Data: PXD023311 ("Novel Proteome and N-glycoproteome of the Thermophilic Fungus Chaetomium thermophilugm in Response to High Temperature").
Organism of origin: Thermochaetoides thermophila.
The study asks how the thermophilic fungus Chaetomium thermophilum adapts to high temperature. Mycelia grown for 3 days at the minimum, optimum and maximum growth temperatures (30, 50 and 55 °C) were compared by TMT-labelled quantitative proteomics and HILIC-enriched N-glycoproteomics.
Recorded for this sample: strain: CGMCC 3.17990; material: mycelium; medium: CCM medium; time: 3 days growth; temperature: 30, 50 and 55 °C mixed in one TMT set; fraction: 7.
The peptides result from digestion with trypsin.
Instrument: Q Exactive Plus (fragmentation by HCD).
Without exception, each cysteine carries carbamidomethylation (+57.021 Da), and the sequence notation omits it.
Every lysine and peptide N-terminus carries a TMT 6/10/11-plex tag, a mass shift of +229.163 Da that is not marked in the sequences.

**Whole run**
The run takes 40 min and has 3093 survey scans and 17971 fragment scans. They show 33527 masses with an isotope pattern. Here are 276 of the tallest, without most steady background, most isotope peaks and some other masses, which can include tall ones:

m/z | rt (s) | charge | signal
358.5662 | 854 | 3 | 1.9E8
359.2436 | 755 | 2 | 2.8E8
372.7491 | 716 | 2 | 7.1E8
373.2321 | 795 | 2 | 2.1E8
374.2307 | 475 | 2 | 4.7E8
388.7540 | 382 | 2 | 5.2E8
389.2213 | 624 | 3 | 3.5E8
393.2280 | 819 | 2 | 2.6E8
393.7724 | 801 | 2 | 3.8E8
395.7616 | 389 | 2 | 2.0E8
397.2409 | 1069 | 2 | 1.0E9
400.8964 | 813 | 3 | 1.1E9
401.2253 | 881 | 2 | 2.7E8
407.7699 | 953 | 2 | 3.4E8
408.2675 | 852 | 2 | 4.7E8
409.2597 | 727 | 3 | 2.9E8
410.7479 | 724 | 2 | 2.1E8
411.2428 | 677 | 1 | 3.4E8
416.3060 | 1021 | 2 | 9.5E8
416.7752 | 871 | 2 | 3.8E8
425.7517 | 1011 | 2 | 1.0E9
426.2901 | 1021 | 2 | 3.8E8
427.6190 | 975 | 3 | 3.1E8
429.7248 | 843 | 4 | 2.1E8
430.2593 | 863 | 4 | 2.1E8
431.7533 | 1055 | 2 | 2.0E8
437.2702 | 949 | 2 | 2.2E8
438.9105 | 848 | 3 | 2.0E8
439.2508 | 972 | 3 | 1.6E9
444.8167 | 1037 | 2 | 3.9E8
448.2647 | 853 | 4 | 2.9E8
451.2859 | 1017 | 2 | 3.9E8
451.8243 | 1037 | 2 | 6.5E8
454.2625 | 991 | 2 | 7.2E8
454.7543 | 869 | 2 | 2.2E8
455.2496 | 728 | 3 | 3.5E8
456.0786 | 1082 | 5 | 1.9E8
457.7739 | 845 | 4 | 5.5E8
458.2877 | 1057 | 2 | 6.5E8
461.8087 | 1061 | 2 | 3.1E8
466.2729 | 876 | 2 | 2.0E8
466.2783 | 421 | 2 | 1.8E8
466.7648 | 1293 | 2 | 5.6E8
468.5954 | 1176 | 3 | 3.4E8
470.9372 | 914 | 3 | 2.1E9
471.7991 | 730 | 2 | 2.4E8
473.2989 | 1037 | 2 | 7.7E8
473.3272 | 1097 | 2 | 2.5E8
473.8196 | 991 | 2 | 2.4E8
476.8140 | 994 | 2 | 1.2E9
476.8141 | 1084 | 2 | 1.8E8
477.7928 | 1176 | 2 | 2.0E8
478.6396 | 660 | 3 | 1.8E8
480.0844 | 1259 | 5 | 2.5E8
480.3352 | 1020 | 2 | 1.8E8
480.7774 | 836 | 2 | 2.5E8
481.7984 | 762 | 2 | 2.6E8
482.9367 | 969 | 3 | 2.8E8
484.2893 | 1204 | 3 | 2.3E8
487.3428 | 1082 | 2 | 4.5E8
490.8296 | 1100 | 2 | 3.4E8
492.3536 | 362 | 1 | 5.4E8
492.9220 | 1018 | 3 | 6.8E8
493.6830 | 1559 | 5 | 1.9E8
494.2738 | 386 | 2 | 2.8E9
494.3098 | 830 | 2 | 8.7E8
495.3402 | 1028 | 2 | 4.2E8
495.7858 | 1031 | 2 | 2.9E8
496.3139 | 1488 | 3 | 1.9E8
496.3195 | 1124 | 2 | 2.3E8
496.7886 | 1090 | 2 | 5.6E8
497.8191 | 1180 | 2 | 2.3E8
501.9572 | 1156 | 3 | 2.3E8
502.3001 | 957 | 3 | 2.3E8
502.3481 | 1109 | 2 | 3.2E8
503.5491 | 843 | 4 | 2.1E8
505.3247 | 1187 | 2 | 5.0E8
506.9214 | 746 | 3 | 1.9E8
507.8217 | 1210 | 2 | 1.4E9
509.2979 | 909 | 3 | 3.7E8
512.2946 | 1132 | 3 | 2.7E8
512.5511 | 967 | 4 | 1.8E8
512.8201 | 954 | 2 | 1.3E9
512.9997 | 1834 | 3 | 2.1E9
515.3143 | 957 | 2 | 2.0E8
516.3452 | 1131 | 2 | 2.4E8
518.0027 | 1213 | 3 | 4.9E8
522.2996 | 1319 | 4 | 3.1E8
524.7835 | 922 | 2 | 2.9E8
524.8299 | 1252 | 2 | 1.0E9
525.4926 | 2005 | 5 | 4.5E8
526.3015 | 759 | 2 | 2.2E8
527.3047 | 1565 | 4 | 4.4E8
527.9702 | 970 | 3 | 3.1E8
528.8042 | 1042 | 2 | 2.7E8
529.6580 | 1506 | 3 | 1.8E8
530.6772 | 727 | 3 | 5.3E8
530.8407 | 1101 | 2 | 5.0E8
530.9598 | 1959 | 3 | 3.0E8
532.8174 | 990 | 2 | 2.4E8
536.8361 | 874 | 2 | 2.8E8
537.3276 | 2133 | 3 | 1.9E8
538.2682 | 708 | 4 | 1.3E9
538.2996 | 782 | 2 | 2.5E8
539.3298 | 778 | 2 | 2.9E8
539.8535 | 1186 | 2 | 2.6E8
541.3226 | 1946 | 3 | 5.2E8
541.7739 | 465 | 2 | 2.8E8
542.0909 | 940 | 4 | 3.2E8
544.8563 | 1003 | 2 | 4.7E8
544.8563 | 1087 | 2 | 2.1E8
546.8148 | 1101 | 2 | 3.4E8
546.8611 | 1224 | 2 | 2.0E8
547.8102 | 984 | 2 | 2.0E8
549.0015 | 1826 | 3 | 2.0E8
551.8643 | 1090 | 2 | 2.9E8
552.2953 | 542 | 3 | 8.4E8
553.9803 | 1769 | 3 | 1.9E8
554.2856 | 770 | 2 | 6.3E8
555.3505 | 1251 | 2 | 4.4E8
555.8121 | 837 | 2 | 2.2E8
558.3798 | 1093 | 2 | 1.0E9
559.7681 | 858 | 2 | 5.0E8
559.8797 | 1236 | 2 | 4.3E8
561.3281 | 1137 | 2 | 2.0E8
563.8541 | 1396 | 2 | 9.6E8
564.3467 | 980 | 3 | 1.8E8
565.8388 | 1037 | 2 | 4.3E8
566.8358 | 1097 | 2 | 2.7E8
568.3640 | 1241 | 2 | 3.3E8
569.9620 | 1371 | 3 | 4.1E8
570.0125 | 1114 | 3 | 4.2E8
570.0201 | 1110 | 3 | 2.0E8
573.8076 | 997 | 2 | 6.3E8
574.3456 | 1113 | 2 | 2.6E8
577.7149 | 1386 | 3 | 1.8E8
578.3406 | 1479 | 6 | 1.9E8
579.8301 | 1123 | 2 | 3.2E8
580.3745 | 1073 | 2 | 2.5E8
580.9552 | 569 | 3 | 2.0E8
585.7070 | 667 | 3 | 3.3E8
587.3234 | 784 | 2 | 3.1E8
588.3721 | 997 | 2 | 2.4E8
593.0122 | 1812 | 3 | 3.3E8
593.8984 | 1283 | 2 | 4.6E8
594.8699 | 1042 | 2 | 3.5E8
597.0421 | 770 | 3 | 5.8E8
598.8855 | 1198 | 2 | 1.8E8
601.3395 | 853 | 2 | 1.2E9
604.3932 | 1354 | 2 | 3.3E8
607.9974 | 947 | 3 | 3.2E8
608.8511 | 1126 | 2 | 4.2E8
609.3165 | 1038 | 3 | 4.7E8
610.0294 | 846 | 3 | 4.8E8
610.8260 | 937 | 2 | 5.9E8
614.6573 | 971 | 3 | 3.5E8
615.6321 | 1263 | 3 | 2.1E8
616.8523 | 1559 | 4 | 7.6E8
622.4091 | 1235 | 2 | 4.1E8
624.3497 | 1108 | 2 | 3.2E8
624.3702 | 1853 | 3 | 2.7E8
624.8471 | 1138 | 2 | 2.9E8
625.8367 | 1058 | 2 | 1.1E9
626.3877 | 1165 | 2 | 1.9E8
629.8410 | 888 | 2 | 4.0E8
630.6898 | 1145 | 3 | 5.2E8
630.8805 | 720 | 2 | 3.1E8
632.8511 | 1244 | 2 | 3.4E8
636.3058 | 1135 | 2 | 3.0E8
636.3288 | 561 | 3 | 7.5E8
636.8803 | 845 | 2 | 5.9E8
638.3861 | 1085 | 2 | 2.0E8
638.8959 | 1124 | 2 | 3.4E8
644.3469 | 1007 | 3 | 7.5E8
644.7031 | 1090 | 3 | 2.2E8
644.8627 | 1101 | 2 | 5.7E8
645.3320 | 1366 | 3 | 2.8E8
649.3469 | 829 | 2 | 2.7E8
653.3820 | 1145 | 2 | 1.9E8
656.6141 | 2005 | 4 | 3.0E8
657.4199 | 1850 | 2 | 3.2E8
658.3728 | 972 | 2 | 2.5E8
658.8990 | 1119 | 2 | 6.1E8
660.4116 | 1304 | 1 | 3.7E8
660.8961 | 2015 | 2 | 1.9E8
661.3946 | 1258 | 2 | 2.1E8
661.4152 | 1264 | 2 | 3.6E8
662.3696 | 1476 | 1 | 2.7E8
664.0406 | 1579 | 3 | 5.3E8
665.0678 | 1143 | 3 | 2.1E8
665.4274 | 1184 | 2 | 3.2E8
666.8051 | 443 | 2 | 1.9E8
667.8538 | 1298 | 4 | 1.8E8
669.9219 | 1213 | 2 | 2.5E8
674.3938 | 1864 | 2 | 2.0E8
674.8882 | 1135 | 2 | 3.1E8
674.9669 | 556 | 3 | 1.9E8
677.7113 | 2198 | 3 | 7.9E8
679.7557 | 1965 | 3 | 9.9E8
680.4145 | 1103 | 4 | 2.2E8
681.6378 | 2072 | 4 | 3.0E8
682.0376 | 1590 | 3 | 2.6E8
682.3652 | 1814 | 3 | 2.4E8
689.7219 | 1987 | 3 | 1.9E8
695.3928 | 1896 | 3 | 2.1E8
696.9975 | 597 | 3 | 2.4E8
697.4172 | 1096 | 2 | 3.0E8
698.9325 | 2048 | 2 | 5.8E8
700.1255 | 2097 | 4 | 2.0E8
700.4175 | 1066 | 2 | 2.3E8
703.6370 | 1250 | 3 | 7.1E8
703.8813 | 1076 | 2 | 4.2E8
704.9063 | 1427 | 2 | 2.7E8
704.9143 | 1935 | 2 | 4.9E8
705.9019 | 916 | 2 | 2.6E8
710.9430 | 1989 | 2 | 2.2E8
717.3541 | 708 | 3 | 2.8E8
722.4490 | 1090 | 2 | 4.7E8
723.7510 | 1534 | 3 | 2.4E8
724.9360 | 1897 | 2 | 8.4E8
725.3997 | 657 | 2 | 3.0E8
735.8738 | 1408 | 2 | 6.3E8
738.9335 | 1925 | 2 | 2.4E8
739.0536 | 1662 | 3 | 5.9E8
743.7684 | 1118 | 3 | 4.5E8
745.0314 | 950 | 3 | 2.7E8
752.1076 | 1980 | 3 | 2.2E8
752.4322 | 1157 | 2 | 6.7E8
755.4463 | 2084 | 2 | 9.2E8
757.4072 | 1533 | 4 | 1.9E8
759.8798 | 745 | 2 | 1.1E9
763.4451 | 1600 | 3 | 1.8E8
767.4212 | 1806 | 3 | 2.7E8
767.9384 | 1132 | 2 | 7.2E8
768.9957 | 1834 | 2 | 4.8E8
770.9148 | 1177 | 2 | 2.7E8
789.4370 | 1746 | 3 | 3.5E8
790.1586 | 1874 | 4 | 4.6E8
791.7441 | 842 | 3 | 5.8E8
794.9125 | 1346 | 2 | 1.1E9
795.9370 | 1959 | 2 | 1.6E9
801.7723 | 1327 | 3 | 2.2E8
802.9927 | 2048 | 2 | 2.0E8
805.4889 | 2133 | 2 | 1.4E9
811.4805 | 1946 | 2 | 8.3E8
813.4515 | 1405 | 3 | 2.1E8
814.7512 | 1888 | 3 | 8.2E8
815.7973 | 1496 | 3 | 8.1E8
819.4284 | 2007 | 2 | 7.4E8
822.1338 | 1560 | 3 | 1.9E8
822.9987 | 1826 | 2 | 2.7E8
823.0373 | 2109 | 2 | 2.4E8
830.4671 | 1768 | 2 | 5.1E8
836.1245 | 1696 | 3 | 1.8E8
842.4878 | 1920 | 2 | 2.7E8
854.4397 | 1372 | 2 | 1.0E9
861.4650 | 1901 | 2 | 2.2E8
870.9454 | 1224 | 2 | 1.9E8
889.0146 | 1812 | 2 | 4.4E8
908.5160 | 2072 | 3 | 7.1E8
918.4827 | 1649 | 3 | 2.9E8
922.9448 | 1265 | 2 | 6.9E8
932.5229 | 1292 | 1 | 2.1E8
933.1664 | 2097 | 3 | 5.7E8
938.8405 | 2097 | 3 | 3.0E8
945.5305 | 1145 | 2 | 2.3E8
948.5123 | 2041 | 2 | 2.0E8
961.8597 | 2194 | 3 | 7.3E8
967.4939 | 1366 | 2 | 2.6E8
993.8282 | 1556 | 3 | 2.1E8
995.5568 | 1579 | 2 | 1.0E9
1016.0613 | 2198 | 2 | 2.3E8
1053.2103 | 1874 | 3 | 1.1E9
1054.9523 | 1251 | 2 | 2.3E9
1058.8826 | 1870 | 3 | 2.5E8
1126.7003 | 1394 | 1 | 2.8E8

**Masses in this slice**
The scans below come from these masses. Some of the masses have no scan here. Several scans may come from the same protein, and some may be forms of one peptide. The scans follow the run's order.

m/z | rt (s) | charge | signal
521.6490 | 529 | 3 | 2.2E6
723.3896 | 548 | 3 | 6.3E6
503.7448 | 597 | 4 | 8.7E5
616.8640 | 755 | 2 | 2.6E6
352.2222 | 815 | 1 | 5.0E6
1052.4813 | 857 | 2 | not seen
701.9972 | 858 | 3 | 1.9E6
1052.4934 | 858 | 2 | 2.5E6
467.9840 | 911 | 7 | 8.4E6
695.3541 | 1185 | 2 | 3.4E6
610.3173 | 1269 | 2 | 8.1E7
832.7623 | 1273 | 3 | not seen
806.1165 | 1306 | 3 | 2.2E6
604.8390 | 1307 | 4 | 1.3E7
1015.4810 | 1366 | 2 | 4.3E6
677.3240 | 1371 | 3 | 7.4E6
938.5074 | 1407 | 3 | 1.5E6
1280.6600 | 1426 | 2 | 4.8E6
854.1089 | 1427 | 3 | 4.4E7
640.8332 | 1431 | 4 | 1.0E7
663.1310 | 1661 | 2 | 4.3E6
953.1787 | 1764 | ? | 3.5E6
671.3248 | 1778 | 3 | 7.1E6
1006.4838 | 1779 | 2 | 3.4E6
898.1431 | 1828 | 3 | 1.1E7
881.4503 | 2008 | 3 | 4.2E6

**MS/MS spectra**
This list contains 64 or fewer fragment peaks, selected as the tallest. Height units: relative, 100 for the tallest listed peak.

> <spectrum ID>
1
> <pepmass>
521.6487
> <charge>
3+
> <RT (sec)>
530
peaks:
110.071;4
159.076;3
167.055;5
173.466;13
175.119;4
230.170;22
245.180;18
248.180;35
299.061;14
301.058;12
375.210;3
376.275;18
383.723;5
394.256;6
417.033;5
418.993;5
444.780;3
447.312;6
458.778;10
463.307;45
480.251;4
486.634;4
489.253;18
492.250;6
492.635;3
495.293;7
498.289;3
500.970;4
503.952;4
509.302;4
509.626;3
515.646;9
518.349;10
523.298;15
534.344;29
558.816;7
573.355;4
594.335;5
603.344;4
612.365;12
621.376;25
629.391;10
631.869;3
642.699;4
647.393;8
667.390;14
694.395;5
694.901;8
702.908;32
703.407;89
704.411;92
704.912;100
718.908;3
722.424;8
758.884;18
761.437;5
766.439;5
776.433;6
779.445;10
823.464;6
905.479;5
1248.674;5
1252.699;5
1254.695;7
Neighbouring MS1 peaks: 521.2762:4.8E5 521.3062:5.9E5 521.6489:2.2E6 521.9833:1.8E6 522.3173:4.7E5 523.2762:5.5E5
Call: AKEEEAAK
Posterior probability: 90%
Protein: MIF4G domain-containing protein (CTHT_0071550, G0SFP0, Chaetomium thermophilum)
Assignments:
intact tag 230.170
y1 376.275
b5^2 523.298
b4^2 458.778
y3 518.349
precursor-H2O^3 515.646
y4 647.393
b6^2 558.816
y5 776.433
b3^2 394.256
y2 447.312
b7^2 594.335
y6 905.479
y7^2 631.869

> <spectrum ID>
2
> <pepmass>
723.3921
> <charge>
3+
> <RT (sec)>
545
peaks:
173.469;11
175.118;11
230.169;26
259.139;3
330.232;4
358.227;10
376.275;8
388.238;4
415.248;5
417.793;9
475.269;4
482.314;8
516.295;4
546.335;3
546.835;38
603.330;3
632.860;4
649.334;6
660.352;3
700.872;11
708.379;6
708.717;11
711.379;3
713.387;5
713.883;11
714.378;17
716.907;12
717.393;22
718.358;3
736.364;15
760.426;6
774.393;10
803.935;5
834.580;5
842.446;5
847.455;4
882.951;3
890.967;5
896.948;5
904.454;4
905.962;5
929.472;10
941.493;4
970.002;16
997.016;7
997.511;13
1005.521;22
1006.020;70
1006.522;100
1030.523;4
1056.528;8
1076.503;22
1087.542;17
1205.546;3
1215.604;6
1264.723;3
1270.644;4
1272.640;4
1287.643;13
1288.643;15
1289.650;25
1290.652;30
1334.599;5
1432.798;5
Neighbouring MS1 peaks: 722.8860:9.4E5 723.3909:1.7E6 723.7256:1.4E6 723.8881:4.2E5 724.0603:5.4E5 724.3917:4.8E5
Call: GTSSSSPAGDEETKK
Posterior probability: 99%
Protein: O-methyltransferase C-terminal domain-containing protein (CTHT_0014040, G0S1L6, Chaetomium thermophilum)
Assignments:
y5^2 546.835
intact tag 230.169
b10 1076.503
precursor-H2O^3 717.393
b6 736.364
y9^2 716.907
y3^2 417.793
y4^2 482.314
y1 376.275
b5 649.334
y10^2 760.426
y13^2 890.967
b14^2 896.948
b12 1334.599
y3 834.580
y9 1432.798
y11^2 803.935
y7^2 632.860
b8 904.454
y12^2 847.455
y14^2 941.493
b3 475.269
b2 388.238
b11 1205.546
y7 1264.723
b6-H2O 718.358

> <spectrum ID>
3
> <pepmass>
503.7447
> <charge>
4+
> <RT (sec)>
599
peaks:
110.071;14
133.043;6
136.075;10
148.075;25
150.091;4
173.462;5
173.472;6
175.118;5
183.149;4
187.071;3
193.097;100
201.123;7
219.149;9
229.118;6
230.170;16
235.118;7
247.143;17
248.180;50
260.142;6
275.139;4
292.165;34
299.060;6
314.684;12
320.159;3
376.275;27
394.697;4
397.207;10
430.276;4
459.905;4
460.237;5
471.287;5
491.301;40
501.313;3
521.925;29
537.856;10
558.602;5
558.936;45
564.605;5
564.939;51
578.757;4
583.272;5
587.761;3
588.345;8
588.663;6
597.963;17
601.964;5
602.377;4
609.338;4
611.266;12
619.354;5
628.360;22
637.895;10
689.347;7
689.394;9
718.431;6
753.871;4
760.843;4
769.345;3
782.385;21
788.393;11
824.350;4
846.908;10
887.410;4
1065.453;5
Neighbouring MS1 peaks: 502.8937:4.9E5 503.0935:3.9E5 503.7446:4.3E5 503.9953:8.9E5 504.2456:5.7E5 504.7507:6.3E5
Call: no reliable match

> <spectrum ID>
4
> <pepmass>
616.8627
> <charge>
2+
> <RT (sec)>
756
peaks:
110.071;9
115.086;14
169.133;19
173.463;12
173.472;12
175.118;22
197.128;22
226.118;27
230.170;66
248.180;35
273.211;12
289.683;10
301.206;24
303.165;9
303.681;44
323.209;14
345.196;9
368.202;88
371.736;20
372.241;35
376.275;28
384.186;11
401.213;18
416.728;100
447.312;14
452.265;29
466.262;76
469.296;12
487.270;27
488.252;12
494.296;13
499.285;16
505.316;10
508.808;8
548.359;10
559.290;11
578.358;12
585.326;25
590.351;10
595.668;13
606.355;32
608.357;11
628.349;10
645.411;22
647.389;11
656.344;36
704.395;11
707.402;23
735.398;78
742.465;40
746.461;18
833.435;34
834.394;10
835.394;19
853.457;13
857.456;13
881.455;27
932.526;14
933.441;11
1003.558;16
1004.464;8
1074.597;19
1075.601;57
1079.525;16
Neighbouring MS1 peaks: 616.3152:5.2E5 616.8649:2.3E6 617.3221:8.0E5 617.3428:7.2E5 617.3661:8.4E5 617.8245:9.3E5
Call: DQIAEAK
Posterior probability: 40%
Other possibilities: AADQIEK (prob. 20%)
Different peptides fit this precursor.
Protein: CHY-type domain-containing protein (CTHT_0044260, G0S922, Chaetomium thermophilum), if the peptide is right
Assignments for the leading candidate:
intact tag 230.170
y5-H2O 742.465
y1 376.275
y5-H2O^2 371.736
y2 447.312
b6 857.456
precursor-NH3^2 608.357
y4 647.389
b1 345.196
Probably mixed in: AFAANEPER, charge 2, m/z 617.32; its peaks: y1 175.118, y3 401.213, b4 590.351, b5 704.395, b6 833.435, y8 933.441

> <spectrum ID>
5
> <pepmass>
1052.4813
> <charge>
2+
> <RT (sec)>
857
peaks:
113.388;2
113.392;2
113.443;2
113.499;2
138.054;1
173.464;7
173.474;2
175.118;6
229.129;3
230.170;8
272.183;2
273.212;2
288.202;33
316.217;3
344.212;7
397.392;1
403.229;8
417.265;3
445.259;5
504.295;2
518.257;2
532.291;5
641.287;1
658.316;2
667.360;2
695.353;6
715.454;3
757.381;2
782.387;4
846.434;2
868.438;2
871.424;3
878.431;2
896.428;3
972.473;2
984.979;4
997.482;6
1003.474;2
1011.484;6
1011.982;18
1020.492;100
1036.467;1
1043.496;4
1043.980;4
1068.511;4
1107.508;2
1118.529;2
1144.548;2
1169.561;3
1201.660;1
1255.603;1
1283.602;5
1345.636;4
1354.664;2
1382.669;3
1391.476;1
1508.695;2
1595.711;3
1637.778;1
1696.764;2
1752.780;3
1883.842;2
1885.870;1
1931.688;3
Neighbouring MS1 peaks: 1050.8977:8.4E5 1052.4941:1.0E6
Call: NTSYSNTATNVGM[Oxidation]DDLR
Posterior probability: 90%
Protein: MIF4G domain-containing protein (CTHT_0071550, G0SFP0, Chaetomium thermophilum)
Assignments:
precursor-CH4SO^2 1020.492
y2 288.202
y3 403.229
intact tag 230.170
b1 344.212
b7 997.482
b4 695.353
y1 175.118
b3 532.291
b10 1283.602
b2 445.259
b5 782.387
y13-CH4SO 1345.636
b8 1068.511
precursor-NH3^2 1043.980
b11 1382.669
b9 1169.561
y8-CH4SO 871.424
a1 316.217
b6 896.428
a2 417.265
b15-CH4SO 1752.780
y9-CH4SO 972.473
a4 667.360
y11-CH4SO 1144.548
y16-CH4SO 1696.764
a3 504.295
y6-CH4SO 658.316
y7-CH4SO 757.381
y4 518.257
y14-CH4SO 1508.695
a6 868.438
y10 1107.508
y9 1036.467
a10 1255.603

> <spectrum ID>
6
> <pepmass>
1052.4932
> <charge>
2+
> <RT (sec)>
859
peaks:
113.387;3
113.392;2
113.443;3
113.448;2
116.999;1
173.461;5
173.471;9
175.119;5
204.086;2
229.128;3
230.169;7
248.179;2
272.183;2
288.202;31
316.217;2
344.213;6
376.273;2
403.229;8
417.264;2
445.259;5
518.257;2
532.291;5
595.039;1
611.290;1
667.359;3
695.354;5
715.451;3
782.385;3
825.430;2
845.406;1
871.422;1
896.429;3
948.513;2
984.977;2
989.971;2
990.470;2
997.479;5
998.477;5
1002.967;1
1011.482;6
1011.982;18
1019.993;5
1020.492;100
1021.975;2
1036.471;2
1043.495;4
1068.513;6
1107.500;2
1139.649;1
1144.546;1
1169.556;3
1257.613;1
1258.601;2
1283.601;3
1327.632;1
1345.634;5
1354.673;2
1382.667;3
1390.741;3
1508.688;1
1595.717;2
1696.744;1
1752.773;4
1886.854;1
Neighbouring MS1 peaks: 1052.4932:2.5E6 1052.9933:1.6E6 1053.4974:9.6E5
Same precursor as scan 5 and at about the same time. Recurring here: that scan's b10, b11, y1, y2, y3, y4, y9 and y10.
Call: NTSYSNTATNVGM[Oxidation]DDLR
Posterior probability: 99%
Protein: MIF4G domain-containing protein (CTHT_0071550, G0SFP0, Chaetomium thermophilum)
Assignments:
precursor-CH4SO^2 1020.492
y2 288.202
y3 403.229
intact tag 230.169
b8 1068.513
b1 344.213
b2 445.259
b4 695.354
b7+i 998.477
b7 997.479
b3 532.291
y13-CH4SO 1345.634
y1 175.119
precursor-H2O^2 1043.495
b15-CH4SO 1752.773
b10 1283.601
b6 896.429
a4 667.359
b9 1169.556
b11 1382.667
b5 782.385
y12-CH4SO 1258.601
y15-CH4SO 1595.717
a1 316.217
y9 1036.471
a11 1354.673
a2 417.264
y4 518.257
y10 1107.500
y8-CH4SO 871.422
y14-CH4SO 1508.688

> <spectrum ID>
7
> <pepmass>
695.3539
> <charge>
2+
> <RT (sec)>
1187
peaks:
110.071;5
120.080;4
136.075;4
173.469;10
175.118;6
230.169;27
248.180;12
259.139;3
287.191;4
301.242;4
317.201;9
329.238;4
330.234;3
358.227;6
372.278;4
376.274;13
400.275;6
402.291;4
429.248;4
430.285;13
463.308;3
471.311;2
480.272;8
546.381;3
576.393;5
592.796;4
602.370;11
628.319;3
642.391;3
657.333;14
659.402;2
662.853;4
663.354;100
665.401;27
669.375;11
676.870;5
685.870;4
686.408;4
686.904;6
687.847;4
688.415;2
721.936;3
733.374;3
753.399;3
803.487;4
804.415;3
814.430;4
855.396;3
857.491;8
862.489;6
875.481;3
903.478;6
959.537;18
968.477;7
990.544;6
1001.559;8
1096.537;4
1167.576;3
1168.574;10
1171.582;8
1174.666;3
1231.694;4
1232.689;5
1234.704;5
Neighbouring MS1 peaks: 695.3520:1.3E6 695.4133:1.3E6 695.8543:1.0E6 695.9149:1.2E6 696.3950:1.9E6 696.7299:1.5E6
Call: QLM[Oxidation]DAYFTR
Posterior probability: 90%
Protein: MIF4G domain-containing protein (CTHT_0071550, G0SFP0, Chaetomium thermophilum)
Assignments:
precursor-CH4SO^2 663.354
intact tag 230.169
y5 657.333
b4-CH4SO 669.375
y8-CH4SO 968.477
y1 175.118
b1 358.227
b6-CH4SO 903.478
Y immonium 136.075
b7-H2O 1096.537
F immonium 120.080
y7-CH4SO 855.396
a1 330.234
y2-NH3 259.139
b4 733.374
b5 804.415
b2 471.311

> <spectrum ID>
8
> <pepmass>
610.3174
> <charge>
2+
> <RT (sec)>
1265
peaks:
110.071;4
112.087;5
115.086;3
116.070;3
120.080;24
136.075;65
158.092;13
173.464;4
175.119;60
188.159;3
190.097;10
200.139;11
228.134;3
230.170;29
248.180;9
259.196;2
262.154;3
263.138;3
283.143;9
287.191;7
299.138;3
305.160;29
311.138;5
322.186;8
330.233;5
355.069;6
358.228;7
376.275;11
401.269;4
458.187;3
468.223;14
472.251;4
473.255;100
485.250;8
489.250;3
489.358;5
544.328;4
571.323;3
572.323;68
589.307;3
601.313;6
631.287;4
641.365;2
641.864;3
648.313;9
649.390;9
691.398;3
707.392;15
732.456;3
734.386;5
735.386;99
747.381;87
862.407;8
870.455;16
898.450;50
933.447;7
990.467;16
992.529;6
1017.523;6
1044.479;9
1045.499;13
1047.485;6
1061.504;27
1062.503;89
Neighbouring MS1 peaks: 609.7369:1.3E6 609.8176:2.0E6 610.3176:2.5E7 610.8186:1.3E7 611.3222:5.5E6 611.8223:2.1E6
Call: GADVYYFR
Posterior probability: 99%
Protein: O-methyltransferase C-terminal domain-containing protein (CTHT_0014040, G0S1L6, Chaetomium thermophilum)
Assignments:
b3 473.255
b5 735.386
y5 747.381
b4 572.323
Y immonium 136.075
y1 175.119
b6 898.450
intact tag 230.170
y2-NH3 305.160
F immonium 120.080
a6 870.455
a5 707.392
y3-NH3 468.223
y1-NH3 158.092
y4 648.313
int YF-CO 283.143
y2 322.186
y3 485.250
y6 862.407
y7 933.447
b1 287.191
b2 358.228
precursor-H2O^2 601.313
a2 330.233
int YF 311.138
R-NH3 immonium 112.087
y4-NH3 631.287
a4 544.328
int VY 263.138
a1 259.196

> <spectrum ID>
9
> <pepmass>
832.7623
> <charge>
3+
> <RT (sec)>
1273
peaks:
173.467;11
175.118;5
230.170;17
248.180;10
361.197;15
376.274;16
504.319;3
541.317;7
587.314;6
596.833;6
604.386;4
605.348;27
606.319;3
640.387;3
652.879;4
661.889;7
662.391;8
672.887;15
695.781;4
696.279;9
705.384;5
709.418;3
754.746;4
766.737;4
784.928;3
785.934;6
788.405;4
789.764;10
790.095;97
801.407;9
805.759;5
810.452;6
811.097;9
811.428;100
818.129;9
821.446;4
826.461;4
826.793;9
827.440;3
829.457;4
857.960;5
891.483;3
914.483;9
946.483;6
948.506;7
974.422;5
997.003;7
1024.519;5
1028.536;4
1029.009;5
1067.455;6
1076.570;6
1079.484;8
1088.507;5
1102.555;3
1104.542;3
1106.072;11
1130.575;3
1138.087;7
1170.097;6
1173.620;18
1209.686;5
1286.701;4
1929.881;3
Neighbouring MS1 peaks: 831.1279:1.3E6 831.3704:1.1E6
Call: M[Oxidation]LDSM[Oxidation]SPEIRDENLLDK
Posterior probability: 90%
Protein: MIF4G domain-containing protein (CTHT_0071550, G0SFP0, Chaetomium thermophilum)
Assignments:
precursor-CH4SO^3 811.428
intact tag 230.170
y1 376.274
y9^2 672.887
y14-CH4SO^2 914.483
b3-CH4SO 541.317
y14^2 946.483
y11^2 785.934
b8-CH4SO 1088.507
y3 604.386
y12^2 829.457

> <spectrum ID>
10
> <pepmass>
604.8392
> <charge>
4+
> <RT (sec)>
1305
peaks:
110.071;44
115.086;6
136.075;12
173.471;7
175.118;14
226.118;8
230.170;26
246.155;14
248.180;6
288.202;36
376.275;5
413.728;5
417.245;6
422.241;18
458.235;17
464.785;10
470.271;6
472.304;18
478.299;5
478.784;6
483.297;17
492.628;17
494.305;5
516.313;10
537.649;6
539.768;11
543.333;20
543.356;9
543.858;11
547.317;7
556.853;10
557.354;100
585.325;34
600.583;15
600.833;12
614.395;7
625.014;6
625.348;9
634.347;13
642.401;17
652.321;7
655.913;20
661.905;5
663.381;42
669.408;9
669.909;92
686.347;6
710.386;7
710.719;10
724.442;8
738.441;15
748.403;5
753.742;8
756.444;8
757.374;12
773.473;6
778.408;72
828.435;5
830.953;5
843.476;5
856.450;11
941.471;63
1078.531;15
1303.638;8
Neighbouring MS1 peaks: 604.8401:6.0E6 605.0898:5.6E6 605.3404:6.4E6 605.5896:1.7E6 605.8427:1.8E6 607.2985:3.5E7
Call: LEAVNKPQHYDFVELR
Posterior probability: 99%
Protein: Sulfate adenylyltransferase (MET3, G0S120, Chaetomium thermophilum)
Assignments:
b6^2 557.354
b8^2 669.909
y6 778.408
y7 941.471
H immonium 110.071
y5 663.381
y2 288.202
b11^3 585.325
intact tag 230.170
b3 543.333
int NK 472.304
b9^3 492.628
b4 642.401
y8 1078.531
precursor-NH3^4 600.583
b9^2 738.441
y1 175.118
b12^3 634.347
Y immonium 136.075
precursor-NH3^4+i 600.833
y8^2 539.768
b14^3+i 710.719
y4 516.313
int PQ 226.118
b5 756.444
y10 1303.638
b14^3 710.386
y10^2 652.321
y3 417.245
y11^2 830.953

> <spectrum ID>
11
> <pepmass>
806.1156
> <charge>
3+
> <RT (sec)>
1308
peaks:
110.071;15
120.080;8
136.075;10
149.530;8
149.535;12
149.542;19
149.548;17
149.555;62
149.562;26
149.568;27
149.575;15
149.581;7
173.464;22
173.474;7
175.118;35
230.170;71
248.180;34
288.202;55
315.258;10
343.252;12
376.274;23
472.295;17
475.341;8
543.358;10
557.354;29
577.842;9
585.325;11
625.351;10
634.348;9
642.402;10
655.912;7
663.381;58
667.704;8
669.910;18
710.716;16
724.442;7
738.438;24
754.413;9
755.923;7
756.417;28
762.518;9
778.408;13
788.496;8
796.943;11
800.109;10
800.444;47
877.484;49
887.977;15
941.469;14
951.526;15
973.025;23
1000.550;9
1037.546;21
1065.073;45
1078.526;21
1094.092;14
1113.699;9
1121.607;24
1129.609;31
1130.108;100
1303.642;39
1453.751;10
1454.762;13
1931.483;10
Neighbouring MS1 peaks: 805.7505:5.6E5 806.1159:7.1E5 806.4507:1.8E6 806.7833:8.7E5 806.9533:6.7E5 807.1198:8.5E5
The same neutral mass as scan 10, at another charge and at about the same time. Recurring here: scan 10's b9^2, y1, y2, y5, y6, y7, y8 and y10.
Call: LEAVNKPQHYDFVELR
Posterior probability: 99%
Protein: Sulfate adenylyltransferase (MET3, G0S120, Chaetomium thermophilum)
Assignments:
intact tag 230.170
y5 663.381
y2 288.202
b11^2 877.484
precursor-NH3^3 800.444
b14^2 1065.073
y10 1303.642
y1 175.118
b6^2 557.354
b15^2 1121.607
b9^2 738.438
y14^2 973.025
y15^2 1037.546
y8 1078.526
b8^2 669.910
b2 472.295
y12^2 887.977
H immonium 110.071
y7 941.469
y6 778.408
b1 343.252
b4 642.402
precursor-H2O^3 800.109
Y immonium 136.075
a1 315.258
b13^2 1000.550
b6 1113.699
F immonium 120.080

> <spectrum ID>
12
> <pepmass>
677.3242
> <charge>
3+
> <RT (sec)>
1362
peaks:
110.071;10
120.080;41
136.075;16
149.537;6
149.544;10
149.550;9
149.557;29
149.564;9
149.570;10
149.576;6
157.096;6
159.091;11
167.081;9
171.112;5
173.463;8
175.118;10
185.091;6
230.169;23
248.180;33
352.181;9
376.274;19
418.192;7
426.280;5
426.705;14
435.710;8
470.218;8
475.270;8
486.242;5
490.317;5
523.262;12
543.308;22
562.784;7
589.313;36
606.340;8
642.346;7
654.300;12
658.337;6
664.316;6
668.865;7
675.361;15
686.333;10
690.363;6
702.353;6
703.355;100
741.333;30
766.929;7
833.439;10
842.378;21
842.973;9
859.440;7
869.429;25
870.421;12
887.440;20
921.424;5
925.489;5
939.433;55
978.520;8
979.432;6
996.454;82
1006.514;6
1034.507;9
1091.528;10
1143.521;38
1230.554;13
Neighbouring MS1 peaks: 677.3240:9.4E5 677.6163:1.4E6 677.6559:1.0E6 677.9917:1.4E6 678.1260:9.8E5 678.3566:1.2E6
Call: TGSNNPSFGPTSMFNSR
Posterior probability: 99%
Protein: MIF4G domain-containing protein (CTHT_0071550, G0SFP0, Chaetomium thermophilum)
Assignments:
b5 703.355
y9 996.454
y8 939.433
F immonium 120.080
y10 1143.521
b4 589.313
y6 741.333
b7-H2O 869.429
intact tag 230.169
y7 842.378
b7 887.440
a5 675.361
y11 1230.554
y4 523.262
y5 654.300
b7-NH3 870.421
b9 1091.528
b5-NH3 686.333
y1 175.118
b8 1034.507
int PS-H2O 167.081
b3 475.270
y8^2 470.218
a7 859.440
a8 1006.514
int PS-CO 157.096
y9-NH3 979.432
int PS 185.091
y8-H2O 921.424

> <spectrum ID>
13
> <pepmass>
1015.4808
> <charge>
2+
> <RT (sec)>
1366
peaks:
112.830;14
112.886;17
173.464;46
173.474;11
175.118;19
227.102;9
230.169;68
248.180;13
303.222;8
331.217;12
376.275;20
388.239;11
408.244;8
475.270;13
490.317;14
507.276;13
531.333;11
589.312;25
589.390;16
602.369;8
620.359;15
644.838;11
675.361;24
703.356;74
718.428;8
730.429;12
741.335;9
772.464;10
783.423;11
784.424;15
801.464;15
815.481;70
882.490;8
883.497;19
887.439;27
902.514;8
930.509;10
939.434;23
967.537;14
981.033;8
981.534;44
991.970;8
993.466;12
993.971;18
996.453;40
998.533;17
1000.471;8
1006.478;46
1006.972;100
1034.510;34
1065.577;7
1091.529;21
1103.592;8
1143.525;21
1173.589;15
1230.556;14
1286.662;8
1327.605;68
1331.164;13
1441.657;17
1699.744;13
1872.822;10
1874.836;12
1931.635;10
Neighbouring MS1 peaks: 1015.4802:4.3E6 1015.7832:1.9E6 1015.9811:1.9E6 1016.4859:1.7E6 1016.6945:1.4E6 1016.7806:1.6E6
The same neutral mass as scan 12, at another charge and at about the same time. Recurring here: scan 12's b8, b9, y1, y6, y8, y9, y10 and y11.
Call: TGSNNPSFGPTSMFNSR
Posterior probability: 99%
Protein: MIF4G domain-containing protein (CTHT_0071550, G0SFP0, Chaetomium thermophilum)
Assignments:
precursor-NH3^2 1006.972
b5 703.356
y12 1327.605
intact tag 230.169
precursor-H2O^2 1006.478
y9 996.453
b8 1034.510
b7 887.439
b4 589.312
a5 675.361
y8 939.434
y10 1143.525
b9 1091.529
y1 175.118
y13 1441.657
y11 1230.556
y16 1699.744
b3 475.270
b1 331.217
b2 388.239
y6 741.335
a1 303.222

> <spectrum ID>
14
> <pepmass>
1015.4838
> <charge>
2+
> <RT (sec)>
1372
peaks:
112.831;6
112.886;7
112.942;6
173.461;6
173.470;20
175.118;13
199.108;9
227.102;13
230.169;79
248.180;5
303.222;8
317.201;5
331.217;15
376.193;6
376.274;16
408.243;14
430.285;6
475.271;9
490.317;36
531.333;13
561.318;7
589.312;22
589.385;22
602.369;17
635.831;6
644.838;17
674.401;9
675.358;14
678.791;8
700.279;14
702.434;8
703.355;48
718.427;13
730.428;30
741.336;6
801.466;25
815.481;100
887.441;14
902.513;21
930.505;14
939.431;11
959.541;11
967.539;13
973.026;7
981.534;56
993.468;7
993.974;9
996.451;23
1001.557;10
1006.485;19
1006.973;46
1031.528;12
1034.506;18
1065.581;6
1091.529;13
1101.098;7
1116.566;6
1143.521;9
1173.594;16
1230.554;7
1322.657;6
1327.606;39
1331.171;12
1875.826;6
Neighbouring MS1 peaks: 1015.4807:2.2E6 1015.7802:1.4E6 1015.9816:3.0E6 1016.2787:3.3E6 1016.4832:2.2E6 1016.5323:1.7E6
The same neutral mass as scan 12, at another charge and at about the same time. Recurring here: scan 12's b8, b9, y1, y6, y8, y9, y10 and y11.
Call: TGSNNPSFGPTSMFNSR
Posterior probability: 99%
Protein: MIF4G domain-containing protein (CTHT_0071550, G0SFP0, Chaetomium thermophilum)
Assignments:
intact tag 230.169
b5 703.355
precursor-NH3^2 1006.973
y12 1327.606
y9 996.451
b4 589.312
b8 1034.506
b1 331.217
a5 675.358
b7 887.441
b9 1091.529
y1 175.118
y8 939.431
y10 1143.521
b3 475.271
a1 303.222
a4 561.318
y11 1230.554
y6 741.336
y3 376.193

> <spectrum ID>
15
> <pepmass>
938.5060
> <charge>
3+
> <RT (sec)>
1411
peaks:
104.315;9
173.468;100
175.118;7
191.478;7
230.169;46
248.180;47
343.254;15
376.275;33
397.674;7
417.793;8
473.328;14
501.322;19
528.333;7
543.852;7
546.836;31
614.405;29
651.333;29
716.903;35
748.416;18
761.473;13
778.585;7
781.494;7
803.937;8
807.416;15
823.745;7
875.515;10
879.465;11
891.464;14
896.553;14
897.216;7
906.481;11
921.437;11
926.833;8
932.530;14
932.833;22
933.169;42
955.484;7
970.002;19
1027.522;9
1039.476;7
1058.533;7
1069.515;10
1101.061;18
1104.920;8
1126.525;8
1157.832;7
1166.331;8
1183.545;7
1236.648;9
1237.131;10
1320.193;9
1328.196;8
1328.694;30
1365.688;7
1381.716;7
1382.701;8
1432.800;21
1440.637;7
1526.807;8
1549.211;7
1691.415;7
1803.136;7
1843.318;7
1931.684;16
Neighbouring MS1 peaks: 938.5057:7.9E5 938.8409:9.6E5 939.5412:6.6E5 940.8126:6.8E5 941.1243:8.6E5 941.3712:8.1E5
Compared with scan 2, the neutral mass is about 645.34 Da heavier. Recurring here: scan 2's y1, y3^2, y5^2, y9, y9^2 and y11^2. Moved by the same mass: scan 2's b6 to 1381.716 (b12 here).
Call: LSAIFNGTSSSSPAGDEETKK
Posterior probability: 99%
Protein: O-methyltransferase C-terminal domain-containing protein (CTHT_0014040, G0S1L6, Chaetomium thermophilum)
Assignments:
intact tag 230.169
precursor-NH3^3+i 933.169
y9^2 716.903
y1 376.275
y5^2 546.836
b4 614.405
precursor-NH3^3 932.833
y9 1432.800
y15^2 970.002
b3 501.322
b1 343.254
a3 473.328
b7 932.530
b5 761.473
b6 875.515
y11^2 803.937
y3^2 417.793
b12 1381.716

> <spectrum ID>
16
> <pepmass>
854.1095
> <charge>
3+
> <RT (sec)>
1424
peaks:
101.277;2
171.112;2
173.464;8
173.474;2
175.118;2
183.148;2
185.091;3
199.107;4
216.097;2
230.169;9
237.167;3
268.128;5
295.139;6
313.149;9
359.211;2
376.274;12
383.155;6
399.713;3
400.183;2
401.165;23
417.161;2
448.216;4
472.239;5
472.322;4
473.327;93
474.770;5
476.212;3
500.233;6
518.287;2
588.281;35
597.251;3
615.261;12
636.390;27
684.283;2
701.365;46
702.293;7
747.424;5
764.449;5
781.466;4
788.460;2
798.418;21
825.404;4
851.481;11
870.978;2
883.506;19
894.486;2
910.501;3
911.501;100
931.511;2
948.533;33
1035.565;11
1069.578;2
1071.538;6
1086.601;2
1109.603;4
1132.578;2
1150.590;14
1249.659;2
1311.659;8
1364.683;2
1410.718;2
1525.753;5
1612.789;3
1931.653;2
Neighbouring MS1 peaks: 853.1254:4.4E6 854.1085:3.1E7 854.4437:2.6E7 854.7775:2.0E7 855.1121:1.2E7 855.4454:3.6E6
Call: ENDLPIPTSDVDSPSQYPK
Posterior probability: 99%
Protein: O-methyltransferase C-terminal domain-containing protein (CTHT_0014040, G0S1L6, Chaetomium thermophilum)
Assignments:
b6 911.501
y2 473.327
b4 701.365
b3 588.281
y6 948.533
y3 636.390
int PTSD 401.165
b5 798.418
a6 883.506
y8 1150.590
y1 376.274
int PTSDVD 615.261
y7 1035.565
y5 851.481
intact tag 230.169
int PSQ 313.149
b10 1311.659
int PTSDV 500.233
int PSQ-H2O 295.139
b12 1525.753
y4 764.449
y4-NH3 747.424
y6^2 474.770
y13^2 825.404
int PT 199.107
b8 1109.603
int PSQY 476.212
int SP 185.091
b13 1612.789
y2^2 237.167
b11 1410.718
y6-NH3 931.511
b1 359.211
int SDVD 417.161
int PT-CO 171.112
y9 1249.659
y10 1364.683
int SQ 216.097
y7^2 518.287
int SPSQ 400.183
y8-H2O 1132.578

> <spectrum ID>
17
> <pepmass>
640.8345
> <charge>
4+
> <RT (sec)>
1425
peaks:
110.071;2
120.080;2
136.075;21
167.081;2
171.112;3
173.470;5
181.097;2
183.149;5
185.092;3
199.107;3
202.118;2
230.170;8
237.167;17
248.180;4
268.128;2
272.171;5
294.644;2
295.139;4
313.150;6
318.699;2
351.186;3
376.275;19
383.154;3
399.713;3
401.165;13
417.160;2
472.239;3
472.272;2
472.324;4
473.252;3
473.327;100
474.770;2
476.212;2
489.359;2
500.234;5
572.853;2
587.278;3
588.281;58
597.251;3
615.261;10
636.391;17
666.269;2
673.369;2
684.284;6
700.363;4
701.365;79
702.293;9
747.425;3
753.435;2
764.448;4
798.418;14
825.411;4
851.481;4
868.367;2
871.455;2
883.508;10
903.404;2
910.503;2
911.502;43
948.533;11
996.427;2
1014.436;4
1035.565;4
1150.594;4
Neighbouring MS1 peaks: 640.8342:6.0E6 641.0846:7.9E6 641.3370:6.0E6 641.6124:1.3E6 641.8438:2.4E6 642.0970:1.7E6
Same neutral mass as scan 16, at another charge and at about the same time. Recurring here: scan 16's y3, y4, y5, y6, y6^2, y7, y8 and y13^2.
Call: ENDLPIPTSDVDSPSQYPK
Posterior probability: 99%
Protein: O-methyltransferase C-terminal domain-containing protein (CTHT_0014040, G0S1L6, Chaetomium thermophilum)
Assignments:
y2 473.327
b4 701.365
b3 588.281
b6 911.502
Y immonium 136.075
y1 376.275
y3 636.391
y2^2 237.167
b5 798.418
int PTSD 401.165
y6 948.533
int PTSDVD 615.261
a6 883.508
intact tag 230.170
int PSQ 313.150
int PTSDV 500.234
y5 851.481
y8 1150.594
int PSQ-H2O 295.139
y7 1035.565
y4 764.448
y13^2 825.411
y4-NH3 747.425
int PT 199.107
int PT-CO 171.112
int SP 185.092
b2 473.252
int SP-H2O 167.081
y6^2 474.770
a4 673.369
int SDVD 417.160
y3^2 318.699
int PT-H2O 181.097
int PSQY 476.212

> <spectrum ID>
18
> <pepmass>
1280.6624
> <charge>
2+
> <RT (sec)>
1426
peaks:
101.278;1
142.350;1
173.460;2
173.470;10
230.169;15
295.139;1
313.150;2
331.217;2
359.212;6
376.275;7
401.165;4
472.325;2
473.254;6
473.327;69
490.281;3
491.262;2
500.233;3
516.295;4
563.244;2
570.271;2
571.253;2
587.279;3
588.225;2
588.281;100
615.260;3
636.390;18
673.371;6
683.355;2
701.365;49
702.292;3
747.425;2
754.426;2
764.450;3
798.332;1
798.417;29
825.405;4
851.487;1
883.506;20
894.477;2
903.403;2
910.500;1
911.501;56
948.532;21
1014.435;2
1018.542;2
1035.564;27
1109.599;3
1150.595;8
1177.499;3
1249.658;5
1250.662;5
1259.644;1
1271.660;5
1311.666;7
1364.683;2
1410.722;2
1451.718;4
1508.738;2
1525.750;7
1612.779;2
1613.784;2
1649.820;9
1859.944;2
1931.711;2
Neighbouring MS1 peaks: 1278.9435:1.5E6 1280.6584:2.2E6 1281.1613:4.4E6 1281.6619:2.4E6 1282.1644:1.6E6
The same neutral mass as scan 17, in a different charge state and at about the same time. Recurring here: that scan's y2, y3, y4, y5, y6, y7, y8 and y13^2.
Call: ENDLPIPTSDVDSPSQYPK
Posterior probability: 99%
Protein: O-methyltransferase C-terminal domain-containing protein (CTHT_0014040, G0S1L6, Chaetomium thermophilum)
Assignments:
b3 588.281
y2 473.327
b6 911.501
b4 701.365
b5 798.417
y7 1035.564
y6 948.532
a6 883.506
y3 636.390
intact tag 230.169
y13 1649.820
y8 1150.595
b10 1311.666
b12 1525.750
y1 376.275
b1 359.212
a4 673.371
b2 473.254
y9+i 1250.662
y9 1249.658
precursor-H2O^2 1271.660
int PTSD 401.165
y11 1451.718
y13^2 825.405
y4 764.450
int PTSDVD 615.260
b8 1109.599
int PTSDV 500.233
a1 331.217
b13+i 1613.784
y4-NH3 747.425
b11 1410.722
b3-H2O 570.271
b3-NH3 571.253
int PSQ 313.150
y10 1364.683
b6-NH3 894.477
b12-NH3 1508.738
b13 1612.779
y15 1859.944
b4-H2O 683.355
y7-NH3 1018.542
int PSQ-H2O 295.139
y5 851.487

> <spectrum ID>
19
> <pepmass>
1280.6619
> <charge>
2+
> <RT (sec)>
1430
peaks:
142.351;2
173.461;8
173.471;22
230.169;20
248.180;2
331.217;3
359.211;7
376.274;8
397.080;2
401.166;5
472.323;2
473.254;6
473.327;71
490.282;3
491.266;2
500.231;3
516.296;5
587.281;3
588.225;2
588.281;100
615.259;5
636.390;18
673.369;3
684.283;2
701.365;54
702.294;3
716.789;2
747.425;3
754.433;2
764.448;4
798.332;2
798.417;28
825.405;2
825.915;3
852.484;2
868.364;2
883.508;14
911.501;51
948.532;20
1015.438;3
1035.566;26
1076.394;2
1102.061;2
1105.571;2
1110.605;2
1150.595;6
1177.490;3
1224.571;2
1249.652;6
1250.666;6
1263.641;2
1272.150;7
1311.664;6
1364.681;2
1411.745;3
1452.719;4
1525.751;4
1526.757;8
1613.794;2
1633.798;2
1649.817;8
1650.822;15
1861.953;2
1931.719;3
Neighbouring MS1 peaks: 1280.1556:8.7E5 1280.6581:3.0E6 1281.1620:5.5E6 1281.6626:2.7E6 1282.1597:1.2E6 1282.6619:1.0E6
The same neutral mass as scan 17, in a different charge state and at about the same time. Shared peaks include scan 17's y1, y2, y3, y4, y6, y7, y8 and y13^2.
Call: ENDLPIPTSDVDSPSQYPK
Posterior probability: 99%
Protein: O-methyltransferase C-terminal domain-containing protein (CTHT_0014040, G0S1L6, Chaetomium thermophilum)
Assignments:
b3 588.281
y2 473.327
b4 701.365
b6 911.501
b5 798.417
y7 1035.566
intact tag 230.169
y6 948.532
y3 636.390
y13+i 1650.822
a6 883.508
y13 1649.817
y1 376.274
b1 359.211
precursor-NH3^2 1272.150
y8 1150.595
b2 473.254
b10 1311.664
y9+i 1250.666
y9 1249.652
int PTSDVD 615.259
int PTSD 401.166
y4 764.448
b12 1525.751
a1 331.217
a4 673.369
y4-NH3 747.425
int PTSDV 500.231
y13^2 825.405
y10 1364.681

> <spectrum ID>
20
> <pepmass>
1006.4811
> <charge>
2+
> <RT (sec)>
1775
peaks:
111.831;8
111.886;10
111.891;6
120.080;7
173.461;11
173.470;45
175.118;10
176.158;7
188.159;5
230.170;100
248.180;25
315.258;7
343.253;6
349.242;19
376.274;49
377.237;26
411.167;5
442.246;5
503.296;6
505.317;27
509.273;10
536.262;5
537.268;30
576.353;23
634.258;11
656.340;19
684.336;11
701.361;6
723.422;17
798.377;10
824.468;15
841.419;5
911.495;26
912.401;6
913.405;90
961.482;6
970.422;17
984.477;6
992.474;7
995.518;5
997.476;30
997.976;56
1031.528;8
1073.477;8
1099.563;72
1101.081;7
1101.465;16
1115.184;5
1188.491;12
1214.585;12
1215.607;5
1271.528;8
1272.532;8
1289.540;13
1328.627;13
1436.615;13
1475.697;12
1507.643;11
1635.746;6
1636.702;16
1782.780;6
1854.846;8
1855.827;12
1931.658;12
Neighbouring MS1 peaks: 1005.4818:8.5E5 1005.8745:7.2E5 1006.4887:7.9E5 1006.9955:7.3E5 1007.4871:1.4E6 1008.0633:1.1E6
Call: FCFNN[Deamidated]GMSTFAEK
Posterior probability: 99%
Protein: GOLD domain-containing protein (CTHT_0061170, G0SF86, Chaetomium thermophilum)
Assignments:
intact tag 230.170
b5 913.405
y8 1099.563
precursor-NH3^2 997.976
y1 376.274
precursor-H2O^2 997.476
b2 537.268
y2 505.317
y6 911.495
b1 377.237
y3 576.353
a3 656.340
a1 349.242
y4 723.422
b6 970.422
b7 1101.465
b12 1636.702
y5 824.468
y10 1328.627
b9 1289.540
b10 1436.615
y9 1214.585
y11 1475.697
b8 1188.491
b3 684.336
b11 1507.643
a2 509.273
b4 798.377
b9-NH3 1272.532
a7 1073.477
b9-H2O 1271.528
F immonium 120.080

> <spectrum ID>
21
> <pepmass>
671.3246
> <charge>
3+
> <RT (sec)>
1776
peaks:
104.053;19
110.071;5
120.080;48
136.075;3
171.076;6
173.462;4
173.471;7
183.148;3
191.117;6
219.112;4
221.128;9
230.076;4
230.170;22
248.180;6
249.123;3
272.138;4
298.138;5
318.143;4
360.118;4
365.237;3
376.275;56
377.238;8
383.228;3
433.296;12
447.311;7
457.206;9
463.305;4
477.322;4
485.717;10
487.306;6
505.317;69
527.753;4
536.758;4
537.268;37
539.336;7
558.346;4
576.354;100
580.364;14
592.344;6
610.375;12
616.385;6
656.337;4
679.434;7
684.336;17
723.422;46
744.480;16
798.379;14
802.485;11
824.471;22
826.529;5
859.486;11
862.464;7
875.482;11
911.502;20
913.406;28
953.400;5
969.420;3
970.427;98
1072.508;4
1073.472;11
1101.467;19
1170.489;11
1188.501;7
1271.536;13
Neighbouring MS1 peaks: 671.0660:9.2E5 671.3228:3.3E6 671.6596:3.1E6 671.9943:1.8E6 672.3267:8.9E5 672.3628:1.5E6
The same neutral mass as scan 20, at another charge and at about the same time. The peaks in common include that scan's b7, b8, y1, y2, y3, y4, y5 and y6.
Call: FCFNN[Deamidated]GMSTFAEK
Posterior probability: 99%
Protein: GOLD domain-containing protein (CTHT_0061170, G0SF86, Chaetomium thermophilum)
Assignments:
y3 576.354
b6 970.427
y2 505.317
y1 376.275
F immonium 120.080
y4 723.422
b2 537.268
b5 913.406
intact tag 230.170
y5 824.471
y6 911.502
M immonium 104.053
b7 1101.467
b3 684.336
b4 798.379
b9-H2O 1271.536
a7 1073.472
b8-H2O 1170.489
int TF-CO 221.128
b1 377.238
b8 1188.501
y2-H2O 487.306
int FA-CO 191.117
b6-NH3 953.400
int FA 219.112
a3 656.337
y3-H2O 558.346
int NN[Deamidated] 230.076
int TF 249.123

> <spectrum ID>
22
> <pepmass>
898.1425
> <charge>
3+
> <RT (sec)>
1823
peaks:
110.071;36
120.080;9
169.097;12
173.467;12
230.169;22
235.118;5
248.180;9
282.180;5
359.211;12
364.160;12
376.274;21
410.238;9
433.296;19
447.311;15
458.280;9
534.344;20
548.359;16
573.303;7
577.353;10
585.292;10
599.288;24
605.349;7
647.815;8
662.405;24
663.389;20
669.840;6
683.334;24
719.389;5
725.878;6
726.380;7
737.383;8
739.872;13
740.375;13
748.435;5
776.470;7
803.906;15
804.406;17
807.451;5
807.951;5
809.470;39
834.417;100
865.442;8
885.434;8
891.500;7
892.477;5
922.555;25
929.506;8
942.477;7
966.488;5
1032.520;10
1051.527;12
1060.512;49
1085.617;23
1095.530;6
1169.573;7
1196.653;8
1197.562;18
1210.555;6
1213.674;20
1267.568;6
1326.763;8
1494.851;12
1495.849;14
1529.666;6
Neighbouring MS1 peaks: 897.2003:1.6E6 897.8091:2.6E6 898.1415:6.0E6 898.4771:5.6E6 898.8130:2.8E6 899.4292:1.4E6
Call: EVFGGDPEHPAIQYLFNTAK via the M+1 peak
Posterior probability: 99%
Protein: Sulfate adenylyltransferase (MET3, G0S120, Chaetomium thermophilum)
Assignments:
b6 834.417
b8 1060.512
y5 809.470
H immonium 110.071
y6 922.555
y4 662.405
b9^2 599.288
b11^2 683.334
y7 1085.617
intact tag 230.169
y1 376.274
y8 1213.674
b9 1197.562
b13^2+i 804.406
y3 548.359
y2 447.311
b13^2 803.906
y11+i 1495.849
b12^2+i 740.375
b12^2 739.872
int PA 169.097
b1 359.211
y11 1494.851
int PEH 364.160
a3 577.353
a8 1032.520
b2 458.280
F immonium 120.080
int PAIQ 410.238
b10^2 647.815
y8-NH3 1196.653
y14^2 929.506
y9 1326.763
b14^2 885.434
a9 1169.573
b3 605.349
int PAIQY 573.303
y12-NH3^2 807.951
int PAI 282.180
b5 719.389
int HP 235.118
y12-H2O^2 807.451

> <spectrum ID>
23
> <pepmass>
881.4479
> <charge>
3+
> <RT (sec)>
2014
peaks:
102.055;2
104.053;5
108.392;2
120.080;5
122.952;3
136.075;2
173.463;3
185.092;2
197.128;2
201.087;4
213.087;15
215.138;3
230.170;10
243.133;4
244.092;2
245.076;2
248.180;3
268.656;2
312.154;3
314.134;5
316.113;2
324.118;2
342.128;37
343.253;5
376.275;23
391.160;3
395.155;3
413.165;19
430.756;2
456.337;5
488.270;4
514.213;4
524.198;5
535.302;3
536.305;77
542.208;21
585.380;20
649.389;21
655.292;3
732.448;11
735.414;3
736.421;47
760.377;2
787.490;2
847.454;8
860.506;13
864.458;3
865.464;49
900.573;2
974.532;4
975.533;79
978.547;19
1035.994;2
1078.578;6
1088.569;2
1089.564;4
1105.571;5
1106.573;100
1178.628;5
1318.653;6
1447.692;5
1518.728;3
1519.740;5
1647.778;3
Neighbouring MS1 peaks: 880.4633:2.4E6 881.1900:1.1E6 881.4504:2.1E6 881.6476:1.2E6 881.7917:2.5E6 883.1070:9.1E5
Call: LLEFQDM[Oxidation]PDEAEIESLCK via the M+1 peak
Posterior probability: 85%
Protein: MIF4G domain-containing protein (CTHT_0071550, G0SFP0, Chaetomium thermophilum)
Assignments:
b6 975.533
y2 536.305
y5 865.464
y4 736.421
int PDE 342.128
y1 376.275
int PDEAE 542.208
y3 649.389
b3 585.380
y6 978.547
int PDEA 413.165
int PD 213.087
b5 860.506
b4 732.448
intact tag 230.170
y5-H2O 847.454
y11 1519.740
b2 456.337
b1 343.253
y8 1178.628
F immonium 120.080
M immonium 104.053
int EA 201.087
int LE 243.133
int LE-CO 215.138
int FQD 391.160
int PDEAEI 655.292
int DEA 316.113
int QD 244.092
int DE 245.076
y11^2 760.377
int PD-CO 185.092
E immonium 102.055
y2^2 268.656
int PDE-H2O 324.118

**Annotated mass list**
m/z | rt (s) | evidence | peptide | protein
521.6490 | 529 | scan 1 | AKEEEAAK | MIF4G domain-containing protein (G0SFP0)
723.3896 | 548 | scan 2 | GTSSSSPAGDEETKK | O-methyltransferase C-terminal domain-containing protein (G0S1L6)
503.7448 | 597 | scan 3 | unlabelled | -
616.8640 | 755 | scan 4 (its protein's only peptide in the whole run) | DQIAEAK (only a guess) | CHY-type domain-containing protein (G0S922), if the peptide is right (rests on one peptide)
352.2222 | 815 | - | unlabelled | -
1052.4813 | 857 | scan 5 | NTSYSNTATNVGM[Oxidation]DDLR | MIF4G domain-containing protein (G0SFP0)
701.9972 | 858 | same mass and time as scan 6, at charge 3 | NTSYSNTATNVGM[Oxidation]DDLR | MIF4G domain-containing protein (G0SFP0)
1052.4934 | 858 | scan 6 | NTSYSNTATNVGM[Oxidation]DDLR | MIF4G domain-containing protein (G0SFP0)
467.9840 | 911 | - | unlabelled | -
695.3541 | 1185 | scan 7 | QLM[Oxidation]DAYFTR | MIF4G domain-containing protein (G0SFP0)
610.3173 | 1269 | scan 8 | GADVYYFR | O-methyltransferase C-terminal domain-containing protein (G0S1L6)
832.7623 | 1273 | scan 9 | M[Oxidation]LDSM[Oxidation]SPEIRDENLLDK | MIF4G domain-containing protein (G0SFP0)
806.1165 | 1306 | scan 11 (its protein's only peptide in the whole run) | LEAVNKPQHYDFVELR | MET3 (rests on one peptide)
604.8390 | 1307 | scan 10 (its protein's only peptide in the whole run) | LEAVNKPQHYDFVELR | MET3 (rests on one peptide)
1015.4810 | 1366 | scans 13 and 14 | TGSNNPSFGPTSMFNSR | MIF4G domain-containing protein (G0SFP0)
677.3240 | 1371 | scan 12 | TGSNNPSFGPTSMFNSR | MIF4G domain-containing protein (G0SFP0)
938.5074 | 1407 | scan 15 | LSAIFNGTSSSSPAGDEETKK | O-methyltransferase C-terminal domain-containing protein (G0S1L6)
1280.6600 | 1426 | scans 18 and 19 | ENDLPIPTSDVDSPSQYPK | O-methyltransferase C-terminal domain-containing protein (G0S1L6)
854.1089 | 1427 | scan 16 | ENDLPIPTSDVDSPSQYPK | O-methyltransferase C-terminal domain-containing protein (G0S1L6)
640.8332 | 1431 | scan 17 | ENDLPIPTSDVDSPSQYPK | O-methyltransferase C-terminal domain-containing protein (G0S1L6)
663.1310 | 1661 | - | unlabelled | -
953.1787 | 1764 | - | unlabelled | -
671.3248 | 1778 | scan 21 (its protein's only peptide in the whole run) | FCFNN[Deamidated]GMSTFAEK | GOLD domain-containing protein (G0SF86) (rests on one peptide)
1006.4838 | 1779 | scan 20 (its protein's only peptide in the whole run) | FCFNN[Deamidated]GMSTFAEK | GOLD domain-containing protein (G0SF86) (rests on one peptide)
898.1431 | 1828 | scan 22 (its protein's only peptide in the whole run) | EVFGGDPEHPAIQYLFNTAK via the M+1 peak | MET3 (rests on one peptide)
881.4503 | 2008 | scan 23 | LLEFQDM[Oxidation]PDEAEIESLCK via the M+1 peak | MIF4G domain-containing protein (G0SFP0)

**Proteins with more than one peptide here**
- Scans 1, 5, 6, 7, 9, 12, 13, 14 and 23: 6 peptides of MIF4G domain-containing protein (CTHT_0071550, G0SFP0, Chaetomium thermophilum). These scans cover residues 645-652, 1259-1275, 1359-1376, 1393-1401, 1485-1501 and 1510-1526 of its 1608 residues.
- Scans 2, 8, 15, 16, 17, 18 and 19: 4 peptides of O-methyltransferase C-terminal domain-containing protein (CTHT_0014040, G0S1L6, Chaetomium thermophilum). These scans cover residues 26-46, 107-125 and 402-409 of its 523 residues.
- Scans 10, 11 and 22: 2 peptides of Sulfate adenylyltransferase (MET3, G0S120, Chaetomium thermophilum). These scans cover residues 197-216 and 224-239 of its 637 residues.